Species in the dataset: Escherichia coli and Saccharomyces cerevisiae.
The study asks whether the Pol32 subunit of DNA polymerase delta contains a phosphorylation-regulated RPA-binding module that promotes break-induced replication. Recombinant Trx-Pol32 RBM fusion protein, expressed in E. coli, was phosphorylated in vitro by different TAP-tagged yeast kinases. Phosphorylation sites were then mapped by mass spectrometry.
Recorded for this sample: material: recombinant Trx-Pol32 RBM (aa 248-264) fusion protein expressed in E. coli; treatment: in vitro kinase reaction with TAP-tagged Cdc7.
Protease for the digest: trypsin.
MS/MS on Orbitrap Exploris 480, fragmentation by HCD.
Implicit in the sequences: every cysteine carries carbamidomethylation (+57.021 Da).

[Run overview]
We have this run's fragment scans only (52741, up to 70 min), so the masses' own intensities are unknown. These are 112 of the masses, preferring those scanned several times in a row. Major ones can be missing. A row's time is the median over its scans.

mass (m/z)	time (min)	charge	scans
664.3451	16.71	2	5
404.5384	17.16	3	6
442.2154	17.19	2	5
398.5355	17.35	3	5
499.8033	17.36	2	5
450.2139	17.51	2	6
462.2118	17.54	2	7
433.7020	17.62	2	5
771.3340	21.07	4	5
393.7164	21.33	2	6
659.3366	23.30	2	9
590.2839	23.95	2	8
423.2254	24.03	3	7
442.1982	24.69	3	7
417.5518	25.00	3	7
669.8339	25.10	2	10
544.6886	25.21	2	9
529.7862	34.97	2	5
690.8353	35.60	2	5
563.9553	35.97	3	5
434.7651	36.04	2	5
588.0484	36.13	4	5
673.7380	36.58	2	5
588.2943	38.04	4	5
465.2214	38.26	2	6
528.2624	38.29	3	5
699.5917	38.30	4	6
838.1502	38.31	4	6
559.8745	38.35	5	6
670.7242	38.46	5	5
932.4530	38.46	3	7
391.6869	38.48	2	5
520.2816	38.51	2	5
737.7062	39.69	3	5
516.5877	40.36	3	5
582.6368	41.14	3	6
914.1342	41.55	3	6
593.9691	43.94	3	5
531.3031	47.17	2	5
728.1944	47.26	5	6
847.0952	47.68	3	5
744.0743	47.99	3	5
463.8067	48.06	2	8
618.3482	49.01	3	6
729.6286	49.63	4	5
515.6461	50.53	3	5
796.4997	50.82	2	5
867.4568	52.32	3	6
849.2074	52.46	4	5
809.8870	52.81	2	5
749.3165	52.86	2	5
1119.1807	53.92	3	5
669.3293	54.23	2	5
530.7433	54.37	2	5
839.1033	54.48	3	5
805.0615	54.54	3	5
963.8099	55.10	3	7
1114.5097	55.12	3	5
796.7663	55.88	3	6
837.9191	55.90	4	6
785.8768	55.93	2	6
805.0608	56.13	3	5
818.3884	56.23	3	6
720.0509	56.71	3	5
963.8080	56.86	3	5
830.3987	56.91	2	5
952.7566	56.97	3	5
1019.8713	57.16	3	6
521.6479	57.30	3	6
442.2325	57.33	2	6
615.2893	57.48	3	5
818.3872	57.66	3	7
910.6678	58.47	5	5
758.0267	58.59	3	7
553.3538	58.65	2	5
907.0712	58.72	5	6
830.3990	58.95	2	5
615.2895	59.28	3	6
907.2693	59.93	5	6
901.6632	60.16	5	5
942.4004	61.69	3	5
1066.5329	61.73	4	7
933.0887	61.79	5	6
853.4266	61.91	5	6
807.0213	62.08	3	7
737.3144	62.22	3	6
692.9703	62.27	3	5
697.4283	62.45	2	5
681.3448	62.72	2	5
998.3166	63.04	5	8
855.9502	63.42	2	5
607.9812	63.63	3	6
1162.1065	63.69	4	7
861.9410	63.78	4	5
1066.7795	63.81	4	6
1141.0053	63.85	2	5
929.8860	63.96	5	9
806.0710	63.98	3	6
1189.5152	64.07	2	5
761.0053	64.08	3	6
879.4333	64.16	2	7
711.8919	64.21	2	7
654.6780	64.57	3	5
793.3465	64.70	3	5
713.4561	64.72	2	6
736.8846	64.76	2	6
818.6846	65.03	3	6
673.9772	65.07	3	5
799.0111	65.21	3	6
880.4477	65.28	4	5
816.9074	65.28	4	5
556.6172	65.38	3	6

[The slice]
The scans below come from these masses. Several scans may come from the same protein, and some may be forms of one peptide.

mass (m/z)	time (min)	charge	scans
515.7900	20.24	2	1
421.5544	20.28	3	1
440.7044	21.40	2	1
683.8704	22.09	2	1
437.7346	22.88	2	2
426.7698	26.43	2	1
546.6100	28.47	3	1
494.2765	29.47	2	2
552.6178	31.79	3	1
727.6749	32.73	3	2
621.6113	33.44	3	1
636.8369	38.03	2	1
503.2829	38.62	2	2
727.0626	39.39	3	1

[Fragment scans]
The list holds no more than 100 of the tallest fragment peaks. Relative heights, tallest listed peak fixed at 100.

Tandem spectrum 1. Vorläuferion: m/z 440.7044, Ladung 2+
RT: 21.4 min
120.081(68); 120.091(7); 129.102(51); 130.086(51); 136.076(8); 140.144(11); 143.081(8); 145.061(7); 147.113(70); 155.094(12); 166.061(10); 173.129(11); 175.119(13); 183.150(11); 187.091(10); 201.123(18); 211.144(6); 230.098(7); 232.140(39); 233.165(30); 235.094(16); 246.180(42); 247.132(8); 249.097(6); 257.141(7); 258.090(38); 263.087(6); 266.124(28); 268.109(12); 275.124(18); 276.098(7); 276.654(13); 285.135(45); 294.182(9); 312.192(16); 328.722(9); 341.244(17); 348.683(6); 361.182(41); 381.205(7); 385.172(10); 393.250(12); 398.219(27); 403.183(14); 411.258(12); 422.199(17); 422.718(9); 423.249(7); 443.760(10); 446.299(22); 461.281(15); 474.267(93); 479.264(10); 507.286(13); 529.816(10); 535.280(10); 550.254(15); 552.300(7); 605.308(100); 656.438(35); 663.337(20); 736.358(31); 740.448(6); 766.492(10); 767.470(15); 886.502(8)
Fragment matches:
175.12 → y1
232.14 → y2
361.18 → y3
474.27 → y4
605.31 → y5
145.06 → b2
276.10 → b3
258.09 → b3-18
Assignment: GSMMIEGR, 99%
From: Type II NADH:quinone oxidoreductase (ndh, P00393)
Further peaks fit a co-eluting peptide: IFHHQPLTVVK (3+), giving y1 147.11, y2 246.18, b3 398.22, y4 446.30, b4 535.28, y6 656.44, b5 663.34

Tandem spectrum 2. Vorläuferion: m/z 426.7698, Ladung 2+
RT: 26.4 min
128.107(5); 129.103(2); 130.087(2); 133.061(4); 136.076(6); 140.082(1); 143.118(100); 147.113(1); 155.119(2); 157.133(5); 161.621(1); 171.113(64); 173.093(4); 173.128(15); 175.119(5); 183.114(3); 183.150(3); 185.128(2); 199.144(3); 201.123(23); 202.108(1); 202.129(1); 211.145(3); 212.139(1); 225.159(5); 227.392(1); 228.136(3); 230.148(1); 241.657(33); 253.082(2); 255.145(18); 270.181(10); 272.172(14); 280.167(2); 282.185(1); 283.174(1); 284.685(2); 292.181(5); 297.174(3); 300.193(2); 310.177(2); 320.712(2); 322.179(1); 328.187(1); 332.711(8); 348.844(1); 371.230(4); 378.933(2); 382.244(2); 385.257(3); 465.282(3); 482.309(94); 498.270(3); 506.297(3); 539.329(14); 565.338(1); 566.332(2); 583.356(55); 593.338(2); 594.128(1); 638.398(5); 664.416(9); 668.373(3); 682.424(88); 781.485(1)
Fragment matches:
175.12 → y1
272.17 → y2
385.26 → y3
482.31 → y4
241.66 → y4(2+)
583.36 → y5
292.18 → y5(2+)
682.42 → y6
781.49 → y7
171.11 → b2
270.18 → b3
371.23 → b4
255.15 → y2-17
465.28 → y4-17
566.33 → y5-17
283.17 → y5-18(2+)
664.42 → y6-18
332.71 → y6-18(2+)
382.24 → y7-18(2+)
143.12 → a2
173.13 → internal VT-28
183.11 → internal VT-18
183.15 → internal PL-28
199.14 → internal VV
201.12 → internal VT
211.15 → internal PL
300.19 → internal VVT
202.13 → internal VT iso1
Assignment: AVVTPLPR, 99%
From: Outer membrane protein assembly factor BamA (bamA, P0A942)

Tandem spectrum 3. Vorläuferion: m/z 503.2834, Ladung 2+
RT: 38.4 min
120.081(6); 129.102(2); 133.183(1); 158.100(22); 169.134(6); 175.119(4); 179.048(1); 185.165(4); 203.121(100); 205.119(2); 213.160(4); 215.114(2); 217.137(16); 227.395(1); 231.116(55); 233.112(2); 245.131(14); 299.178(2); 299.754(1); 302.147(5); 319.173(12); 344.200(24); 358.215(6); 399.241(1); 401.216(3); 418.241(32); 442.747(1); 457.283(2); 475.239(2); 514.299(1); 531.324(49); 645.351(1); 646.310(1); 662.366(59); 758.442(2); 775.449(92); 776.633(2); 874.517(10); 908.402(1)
Fragment matches:
175.12 → y1
319.17 → y3
418.24 → y4
531.32 → y5
662.37 → y6
775.45 → y7
874.52 → y8
231.12 → b2
344.20 → b3
475.24 → b4
215.11 → y2-17
302.15 → y3-17
401.22 → y4-17
514.30 → y5-17
203.12 → a2
185.17 → internal VL-28
213.16 → internal VL
217.14 → internal LM-28
245.13 → internal LM
358.22 → internal LMI
457.28 → internal VLMI
Assignment: MVLMIVSGR, 99%
From: RNase adapter protein RapZ (rapZ, P0A896)

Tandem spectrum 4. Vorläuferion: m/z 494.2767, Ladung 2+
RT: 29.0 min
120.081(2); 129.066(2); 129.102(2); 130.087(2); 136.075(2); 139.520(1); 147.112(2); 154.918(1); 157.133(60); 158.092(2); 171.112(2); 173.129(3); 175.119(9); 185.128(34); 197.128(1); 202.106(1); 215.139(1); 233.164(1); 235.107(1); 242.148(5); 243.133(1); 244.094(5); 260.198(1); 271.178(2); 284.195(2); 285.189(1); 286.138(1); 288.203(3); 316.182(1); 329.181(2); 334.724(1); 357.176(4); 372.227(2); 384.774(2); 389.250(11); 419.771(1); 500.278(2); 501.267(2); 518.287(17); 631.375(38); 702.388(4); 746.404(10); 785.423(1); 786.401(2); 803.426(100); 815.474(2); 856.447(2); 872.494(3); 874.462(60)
Fragment matches:
175.12 → y1
288.20 → y2
389.25 → y3
518.29 → y4
631.38 → y5
746.40 → y6
803.43 → y7
874.46 → y8
185.13 → b2
242.15 → b3
357.18 → b4
158.09 → y1-17
271.18 → y2-17
372.23 → y3-17
500.28 → y4-18
501.27 → y4-17
786.40 → y7-17
856.45 → y8-18
157.13 → a2
329.18 → a4
129.07 → internal AG
197.13 → internal TL-18
215.14 → internal TL
243.13 → internal LE
244.09 → internal AGD
286.14 → internal GDL
Assignment: LAGDLETLR, 99%
From: Outer membrane protein assembly factor BamA (bamA, P0A942)

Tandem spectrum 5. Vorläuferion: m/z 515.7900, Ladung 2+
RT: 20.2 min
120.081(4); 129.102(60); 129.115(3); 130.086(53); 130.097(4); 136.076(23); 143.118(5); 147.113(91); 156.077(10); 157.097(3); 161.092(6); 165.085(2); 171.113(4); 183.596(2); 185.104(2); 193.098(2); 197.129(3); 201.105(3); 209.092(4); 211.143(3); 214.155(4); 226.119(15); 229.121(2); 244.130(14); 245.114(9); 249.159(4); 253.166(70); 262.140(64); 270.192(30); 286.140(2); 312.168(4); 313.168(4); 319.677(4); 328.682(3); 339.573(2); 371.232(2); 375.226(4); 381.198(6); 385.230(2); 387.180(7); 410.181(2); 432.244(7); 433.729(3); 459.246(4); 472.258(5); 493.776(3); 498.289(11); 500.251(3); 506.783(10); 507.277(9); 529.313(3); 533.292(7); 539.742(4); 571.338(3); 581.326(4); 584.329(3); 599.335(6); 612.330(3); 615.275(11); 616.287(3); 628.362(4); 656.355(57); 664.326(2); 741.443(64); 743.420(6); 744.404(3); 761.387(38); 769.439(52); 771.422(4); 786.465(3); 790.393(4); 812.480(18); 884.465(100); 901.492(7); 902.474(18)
Fragment matches:
147.11 → y1
262.14 → y2
375.23 → y3
432.24 → y4
533.29 → y5
664.33 → y6
761.39 → y7
381.20 → y7(2+)
459.25 → y8(2+)
270.19 → b2
498.29 → b4
599.34 → b5
656.36 → b6
328.68 → b6(2+)
769.44 → b7
385.23 → b7(2+)
884.47 → b8
129.10 → y1-18
130.09 → y1-17
244.13 → y2-18
245.11 → y2-17
253.17 → b2-17
581.33 → b5-18
319.68 → b6-18(2+)
433.73 → b8-18(2+)
571.34 → a5
628.36 → a6
741.44 → a7
506.78 → p-18(2+)
507.28 → p-17(2+)
143.12 → internal GL-28
171.11 → internal GL
286.14 → internal GLD
500.25 → internal PMTGL
129.12 → imm R
Assignment: LRPMTGLDK, 99%
From: RNase adapter protein RapZ (rapZ, P0A896)

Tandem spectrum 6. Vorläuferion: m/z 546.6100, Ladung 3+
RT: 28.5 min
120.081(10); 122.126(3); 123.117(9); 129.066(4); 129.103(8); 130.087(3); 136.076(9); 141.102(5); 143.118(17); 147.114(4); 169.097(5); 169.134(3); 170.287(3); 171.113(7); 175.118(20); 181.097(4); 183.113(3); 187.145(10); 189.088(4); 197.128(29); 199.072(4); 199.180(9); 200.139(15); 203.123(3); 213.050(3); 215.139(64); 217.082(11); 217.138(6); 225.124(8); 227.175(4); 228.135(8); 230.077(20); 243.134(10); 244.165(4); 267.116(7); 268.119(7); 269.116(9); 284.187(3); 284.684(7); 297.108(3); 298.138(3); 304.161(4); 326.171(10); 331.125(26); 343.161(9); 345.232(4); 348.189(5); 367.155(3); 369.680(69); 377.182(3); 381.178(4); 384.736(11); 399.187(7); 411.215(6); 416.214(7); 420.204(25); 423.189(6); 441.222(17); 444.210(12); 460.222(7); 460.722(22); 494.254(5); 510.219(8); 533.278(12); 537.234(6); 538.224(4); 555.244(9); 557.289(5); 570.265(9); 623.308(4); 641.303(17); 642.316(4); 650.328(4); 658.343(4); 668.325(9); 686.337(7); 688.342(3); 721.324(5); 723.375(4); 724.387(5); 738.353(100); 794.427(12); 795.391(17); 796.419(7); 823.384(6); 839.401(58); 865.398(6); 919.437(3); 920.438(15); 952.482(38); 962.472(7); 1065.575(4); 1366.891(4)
Fragment matches:
175.12 → y1
304.16 → y2
441.22 → y3
570.27 → y4
641.30 → y5
738.35 → y6
369.68 → y6(2+)
839.40 → y7
420.20 → y7(2+)
952.48 → y8
1065.58 → y9
243.13 → b2
686.34 → b6
721.32 → y6-17
225.12 → b2-18
326.17 → b3-18
555.24 → b5-18
668.33 → b6-18
215.14 → a2
658.34 → a6
141.10 → internal PA-28
169.10 → internal PA
189.09 → internal TD-28
199.07 → internal TD-18
199.18 → internal II-28
200.14 → internal NI-28
217.08 → internal TD
227.18 → internal II
228.14 → internal NI
230.08 → internal DN
298.14 → internal PAE
331.13 → internal TDN
343.16 → internal DNI
399.19 → internal TPAE
444.21 → internal LTDN
Assignment: ELTDNIITPAEHER, 99%
From: Enterobactin synthase component D (entD, P0A3B9)

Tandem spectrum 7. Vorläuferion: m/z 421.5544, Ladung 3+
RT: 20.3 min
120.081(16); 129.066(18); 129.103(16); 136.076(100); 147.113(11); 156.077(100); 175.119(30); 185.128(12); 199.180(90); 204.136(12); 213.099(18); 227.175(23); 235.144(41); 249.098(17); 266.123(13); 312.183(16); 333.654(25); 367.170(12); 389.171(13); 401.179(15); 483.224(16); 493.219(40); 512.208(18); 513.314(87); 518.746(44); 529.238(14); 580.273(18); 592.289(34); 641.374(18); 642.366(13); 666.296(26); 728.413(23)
Fragment matches:
156.08 → y1
213.10 → y2
401.18 → y4
529.24 → y5
666.30 → y6
333.65 → y6(2+)
483.22 → y9(2+)
518.75 → y10(2+)
227.18 → b2
512.21 → y5-17
389.17 → y7-18(2+)
199.18 → a2
129.07 → internal AG
185.13 → internal IA
266.12 → internal HQ
367.17 → internal HQT
Assignment: IIAGLEHQTSGH, 99%
From: Sulfate/thiosulfate import ATP-binding protein CysA (cysA, Q8XBJ8)

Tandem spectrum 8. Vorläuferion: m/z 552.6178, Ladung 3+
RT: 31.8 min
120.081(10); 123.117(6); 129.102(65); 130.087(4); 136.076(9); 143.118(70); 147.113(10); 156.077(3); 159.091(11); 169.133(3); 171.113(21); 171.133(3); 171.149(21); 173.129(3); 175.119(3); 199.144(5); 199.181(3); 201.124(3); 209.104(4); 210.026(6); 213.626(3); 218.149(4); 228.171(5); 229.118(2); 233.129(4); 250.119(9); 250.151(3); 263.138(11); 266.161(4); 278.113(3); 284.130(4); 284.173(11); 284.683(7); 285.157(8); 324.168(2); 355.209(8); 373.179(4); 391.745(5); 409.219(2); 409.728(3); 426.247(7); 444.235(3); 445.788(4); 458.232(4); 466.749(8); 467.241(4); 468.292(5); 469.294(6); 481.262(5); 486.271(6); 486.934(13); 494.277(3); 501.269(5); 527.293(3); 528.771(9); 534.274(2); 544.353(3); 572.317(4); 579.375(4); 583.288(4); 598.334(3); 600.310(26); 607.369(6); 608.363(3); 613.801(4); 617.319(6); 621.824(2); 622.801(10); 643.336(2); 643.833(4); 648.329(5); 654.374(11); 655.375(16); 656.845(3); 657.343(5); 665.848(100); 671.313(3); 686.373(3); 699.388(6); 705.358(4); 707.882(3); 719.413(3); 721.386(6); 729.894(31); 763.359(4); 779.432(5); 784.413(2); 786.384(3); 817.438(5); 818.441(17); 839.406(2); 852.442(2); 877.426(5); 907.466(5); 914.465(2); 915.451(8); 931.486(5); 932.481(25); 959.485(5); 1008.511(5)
Fragment matches:
147.11 → y1
218.15 → y2
501.27 → y5
648.33 → y6
763.36 → y7
959.49 → y9
528.77 → y10(2+)
373.18 → b3
486.27 → b4
600.31 → b5
1008.51 → b9
129.10 → y1-18
130.09 → y1-17
201.12 → y2-17
583.29 → b5-17
572.32 → a5
120.08 → imm F
Assignment: RTDLNPPVDFPADAK, 90%
From: UDP-3-O-acyl-N-acetylglucosamine deacetylase (lpxC, P0A727)

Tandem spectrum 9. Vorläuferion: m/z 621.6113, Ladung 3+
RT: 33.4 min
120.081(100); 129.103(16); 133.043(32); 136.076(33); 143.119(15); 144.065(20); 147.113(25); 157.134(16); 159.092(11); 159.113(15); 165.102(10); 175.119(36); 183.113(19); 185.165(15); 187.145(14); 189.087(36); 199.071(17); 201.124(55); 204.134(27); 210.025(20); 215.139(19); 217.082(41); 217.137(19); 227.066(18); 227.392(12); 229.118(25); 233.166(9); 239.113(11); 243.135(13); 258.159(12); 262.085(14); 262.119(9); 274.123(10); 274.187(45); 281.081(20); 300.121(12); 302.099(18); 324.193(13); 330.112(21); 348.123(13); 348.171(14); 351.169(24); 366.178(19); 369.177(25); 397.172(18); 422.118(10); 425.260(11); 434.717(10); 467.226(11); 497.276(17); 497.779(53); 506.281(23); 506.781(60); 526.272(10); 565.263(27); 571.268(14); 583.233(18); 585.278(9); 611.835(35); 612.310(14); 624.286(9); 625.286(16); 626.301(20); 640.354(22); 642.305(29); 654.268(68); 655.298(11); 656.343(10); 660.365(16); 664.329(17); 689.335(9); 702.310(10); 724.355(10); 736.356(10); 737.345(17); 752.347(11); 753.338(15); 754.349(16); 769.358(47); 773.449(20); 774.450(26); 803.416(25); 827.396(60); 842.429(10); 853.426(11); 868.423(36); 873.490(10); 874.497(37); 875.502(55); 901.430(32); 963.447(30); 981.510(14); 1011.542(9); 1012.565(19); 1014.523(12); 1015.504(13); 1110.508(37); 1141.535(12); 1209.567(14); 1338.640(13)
Fragment matches:
175.12 → y1
274.19 → y2
526.27 → y4
769.36 → y6
868.42 → y7
434.72 → y7(2+)
981.51 → y8
1141.54 → y9
571.27 → y9(2+)
217.08 → b2
348.12 → b3
199.07 → b2-18
330.11 → b3-18
189.09 → a2
133.04 → imm C(cam)
Assignment: DTMLCTCLVNEHDVR, 99%
From: UDP-3-O-acyl-N-acetylglucosamine deacetylase (lpxC, P0A727)

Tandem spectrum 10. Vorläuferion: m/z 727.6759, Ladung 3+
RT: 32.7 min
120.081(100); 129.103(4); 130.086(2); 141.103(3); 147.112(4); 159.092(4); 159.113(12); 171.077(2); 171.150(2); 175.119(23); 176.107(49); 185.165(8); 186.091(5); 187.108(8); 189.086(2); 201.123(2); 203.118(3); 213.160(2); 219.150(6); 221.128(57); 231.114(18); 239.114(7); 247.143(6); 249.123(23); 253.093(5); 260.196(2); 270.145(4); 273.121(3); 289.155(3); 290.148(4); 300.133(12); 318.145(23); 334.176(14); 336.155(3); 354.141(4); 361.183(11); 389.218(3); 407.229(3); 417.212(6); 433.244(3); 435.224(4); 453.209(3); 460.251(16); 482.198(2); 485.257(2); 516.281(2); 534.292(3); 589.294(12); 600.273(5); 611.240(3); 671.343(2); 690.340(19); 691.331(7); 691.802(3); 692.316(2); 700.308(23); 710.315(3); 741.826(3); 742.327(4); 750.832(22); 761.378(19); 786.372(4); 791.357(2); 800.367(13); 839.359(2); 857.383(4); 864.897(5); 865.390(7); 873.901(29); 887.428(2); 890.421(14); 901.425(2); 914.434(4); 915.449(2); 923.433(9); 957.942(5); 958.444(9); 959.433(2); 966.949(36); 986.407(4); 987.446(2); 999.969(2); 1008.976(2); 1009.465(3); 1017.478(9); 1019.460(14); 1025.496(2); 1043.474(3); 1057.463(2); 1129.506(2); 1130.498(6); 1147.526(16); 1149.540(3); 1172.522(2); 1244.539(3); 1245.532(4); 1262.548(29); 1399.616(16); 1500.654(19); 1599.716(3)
Fragment matches:
175.12 → y1
290.15 → y2
361.18 → y3
460.25 → y4
589.29 → y5
690.34 → y6
761.38 → y7
890.42 → y8
1019.46 → y9
1147.53 → y10
1262.55 → y11
1399.62 → y12
700.31 → y12(2+)
1500.65 → y13
750.83 → y13(2+)
1599.72 → y14
800.37 → y14(2+)
873.90 → y15(2+)
923.43 → y16(2+)
966.95 → y17(2+)
1017.48 → y18(2+)
249.12 → b2
336.16 → b3
435.22 → b4
273.12 → y2-17
1129.51 → y10-18
1130.50 → y10-17
1244.54 → y11-18
1245.53 → y11-17
741.83 → y13-18(2+)
791.36 → y14-18(2+)
864.90 → y15-18(2+)
865.39 → y15-17(2+)
914.43 → y16-18(2+)
957.94 → y17-18(2+)
958.44 → y17-17(2+)
231.11 → b2-18
318.15 → b3-18
417.21 → b4-18
221.13 → a2
407.23 → a4
159.11 → internal SV-28
171.08 → internal TS-18
187.11 → internal SV
189.09 → internal TS
201.12 → internal VT
219.15 → internal VF-28
239.11 → internal TH
247.14 → internal VF
253.09 → internal HD
334.18 → internal SVF
354.14 → internal THD
433.24 → internal SVFV
453.21 → internal VTHD
482.20 → internal THDQ
120.08 → imm F
742.33 → y13-18(2+) iso1
Assignment: FTSVFVTHDQEEATEVADR, 99%
From: Sulfate/thiosulfate import ATP-binding protein CysA (cysA, Q8XBJ8)

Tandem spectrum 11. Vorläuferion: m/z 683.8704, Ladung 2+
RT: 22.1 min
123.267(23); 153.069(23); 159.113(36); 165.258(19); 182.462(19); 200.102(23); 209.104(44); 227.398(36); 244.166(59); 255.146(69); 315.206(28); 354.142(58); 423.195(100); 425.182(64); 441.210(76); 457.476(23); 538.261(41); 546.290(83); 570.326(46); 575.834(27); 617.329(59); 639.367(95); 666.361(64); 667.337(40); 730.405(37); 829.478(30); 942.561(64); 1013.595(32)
Fragment matches:
546.29 → y6
617.33 → y7
730.41 → y8
829.48 → y9
942.56 → y10
1013.60 → y11
575.83 → y12(2+)
354.14 → b3
425.18 → b4
538.26 → b5
Assignment: SEHALVIAPTGSGK, 99%
From: Lhr helicase/uracil glycosylase (lhr, P30015)

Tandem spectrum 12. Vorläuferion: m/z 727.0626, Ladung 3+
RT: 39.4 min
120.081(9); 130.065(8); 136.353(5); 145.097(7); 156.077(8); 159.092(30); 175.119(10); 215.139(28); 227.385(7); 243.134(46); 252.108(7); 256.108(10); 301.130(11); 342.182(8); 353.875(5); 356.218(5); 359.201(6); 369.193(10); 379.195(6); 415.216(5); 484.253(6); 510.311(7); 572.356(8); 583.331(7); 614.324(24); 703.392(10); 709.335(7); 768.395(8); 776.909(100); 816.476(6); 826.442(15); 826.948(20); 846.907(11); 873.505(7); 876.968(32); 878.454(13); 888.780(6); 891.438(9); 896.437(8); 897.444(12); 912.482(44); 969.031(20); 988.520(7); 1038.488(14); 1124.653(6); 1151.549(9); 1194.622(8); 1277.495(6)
Fragment matches:
175.12 → y1
359.20 → y3
614.32 → y12(2+)
776.91 → y15(2+)
826.44 → y16(2+)
876.97 → y17(2+)
912.48 → y18(2+)
969.03 → y19(2+)
243.13 → b2
356.22 → b3
342.18 → y3-17
768.40 → y15-17(2+)
215.14 → a2
415.22 → internal EIAT
826.95 → y16(2+) iso1
Assignment: LEIATVPLDSGARPTLGEPSR, 90%
From: Uncharacterized lipoprotein YeaY (yeaY, P0AA91)

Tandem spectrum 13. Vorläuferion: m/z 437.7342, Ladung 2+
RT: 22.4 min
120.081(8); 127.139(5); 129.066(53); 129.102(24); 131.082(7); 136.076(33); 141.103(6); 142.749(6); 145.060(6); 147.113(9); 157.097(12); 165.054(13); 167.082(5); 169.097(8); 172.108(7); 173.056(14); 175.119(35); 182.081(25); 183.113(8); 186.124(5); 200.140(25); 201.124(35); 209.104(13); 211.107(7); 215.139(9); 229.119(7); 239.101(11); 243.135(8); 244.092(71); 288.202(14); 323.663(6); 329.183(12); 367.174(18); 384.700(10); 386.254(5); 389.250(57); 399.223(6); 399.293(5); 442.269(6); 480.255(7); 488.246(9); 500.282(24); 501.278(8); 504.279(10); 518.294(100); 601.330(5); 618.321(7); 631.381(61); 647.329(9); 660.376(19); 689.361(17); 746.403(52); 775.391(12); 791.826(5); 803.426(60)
Compared with scan 4, this peptide measures about 113.09 Da lighter. Recurring here: that scan's y1, y2, y3, y4, y5, y6 and y7. Moved by the same mass: that scan's b3 to 129.07 (b2 here), b4 to 244.09 (b3 here).
Fragment matches:
175.12 → y1
288.20 → y2
389.25 → y3
518.29 → y4
631.38 → y5
746.40 → y6
803.43 → y7
129.07 → b2
244.09 → b3
500.28 → y4-18
145.06 → internal GD-28
173.06 → internal GD
201.12 → internal DL-28
215.14 → internal TL
229.12 → internal DL
243.14 → internal LE
Assignment: AGDLETLR, 99%
From: Outer membrane protein assembly factor BamA (bamA, P0A942)

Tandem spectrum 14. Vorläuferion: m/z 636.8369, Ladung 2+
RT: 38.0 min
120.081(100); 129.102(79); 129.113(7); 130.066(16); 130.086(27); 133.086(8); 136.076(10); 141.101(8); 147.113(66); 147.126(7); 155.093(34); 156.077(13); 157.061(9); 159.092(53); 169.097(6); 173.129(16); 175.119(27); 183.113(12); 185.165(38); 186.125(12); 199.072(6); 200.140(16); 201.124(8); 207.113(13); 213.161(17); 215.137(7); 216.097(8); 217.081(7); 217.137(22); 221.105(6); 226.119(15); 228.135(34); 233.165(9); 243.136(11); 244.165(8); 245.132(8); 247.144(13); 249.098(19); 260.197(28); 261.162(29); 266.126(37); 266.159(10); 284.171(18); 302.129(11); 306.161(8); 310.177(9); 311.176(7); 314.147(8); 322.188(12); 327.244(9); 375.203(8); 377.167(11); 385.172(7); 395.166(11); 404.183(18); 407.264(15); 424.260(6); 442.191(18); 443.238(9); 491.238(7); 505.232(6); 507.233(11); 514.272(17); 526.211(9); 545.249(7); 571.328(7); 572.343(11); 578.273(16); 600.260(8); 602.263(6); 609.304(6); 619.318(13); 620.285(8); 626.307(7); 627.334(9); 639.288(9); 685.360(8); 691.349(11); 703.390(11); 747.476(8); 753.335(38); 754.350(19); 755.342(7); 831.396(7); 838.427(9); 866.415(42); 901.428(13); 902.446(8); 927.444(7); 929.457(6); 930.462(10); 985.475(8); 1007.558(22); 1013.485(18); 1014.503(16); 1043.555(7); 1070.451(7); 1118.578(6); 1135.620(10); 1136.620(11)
Fragment matches:
147.11 → y1
260.20 → y2
407.26 → y3
747.48 → y6
1007.56 → y8
1135.62 → y9
266.13 → b2
395.17 → b3
526.21 → b4
639.29 → b5
753.34 → b6
377.17 → b6(2+)
866.42 → b7
1013.49 → b8
129.10 → y1-18
130.09 → y1-17
1118.58 → y9-17
249.10 → b2-17
838.43 → a7
375.20 → internal NLF
120.08 → imm F
1136.62 → y9 iso1
Assignment: HQEMLNLFLK, 90%
From: Type II NADH:quinone oxidoreductase (ndh, P00393)

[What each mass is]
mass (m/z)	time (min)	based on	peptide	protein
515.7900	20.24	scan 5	LRPMTGLDK	rapZ
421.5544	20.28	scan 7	IIAGLEHQTSGH	cysA
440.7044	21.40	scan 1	GSMMIEGR	ndh
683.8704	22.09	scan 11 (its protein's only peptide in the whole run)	SEHALVIAPTGSGK	lhr (rests on one peptide)
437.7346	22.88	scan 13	AGDLETLR	bamA
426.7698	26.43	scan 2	AVVTPLPR	bamA
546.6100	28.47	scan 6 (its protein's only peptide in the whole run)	ELTDNIITPAEHER	entD (rests on one peptide)
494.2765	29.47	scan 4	LAGDLETLR	bamA
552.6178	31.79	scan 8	RTDLNPPVDFPADAK	lpxC
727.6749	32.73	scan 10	FTSVFVTHDQEEATEVADR	cysA
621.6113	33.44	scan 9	DTMLCTCLVNEHDVR	lpxC
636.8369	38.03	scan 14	HQEMLNLFLK	ndh
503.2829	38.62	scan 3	MVLMIVSGR	rapZ
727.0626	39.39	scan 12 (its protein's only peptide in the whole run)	LEIATVPLDSGARPTLGEPSR	yeaY (rests on one peptide)

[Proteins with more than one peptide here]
- Scans 1 and 14: 2 peptides of Type II NADH:quinone oxidoreductase (ndh, P00393). These scans cover residues 151-160 and 384-391 of its 434 residues.
- Scans 2, 4 and 13: 3 peptides of Outer membrane protein assembly factor BamA (bamA, P0A942). These scans cover residues 153-160 and 219-227 of its 810 residues.
- Scans 3 and 5: 2 peptides of RNase adapter protein RapZ (rapZ, P0A896). These scans cover residues 1-9 and 195-203 of its 284 residues.
- Scans 7 and 10: 2 peptides of Sulfate/thiosulfate import ATP-binding protein CysA (cysA, Q8XBJ8). These scans cover residues 47-58 and 188-206 of its 365 residues.
- Scans 8 and 9: 2 peptides of UDP-3-O-acyl-N-acetylglucosamine deacetylase (lpxC, P0A727). These scans cover residues 41-55 and 59-73 of its 305 residues.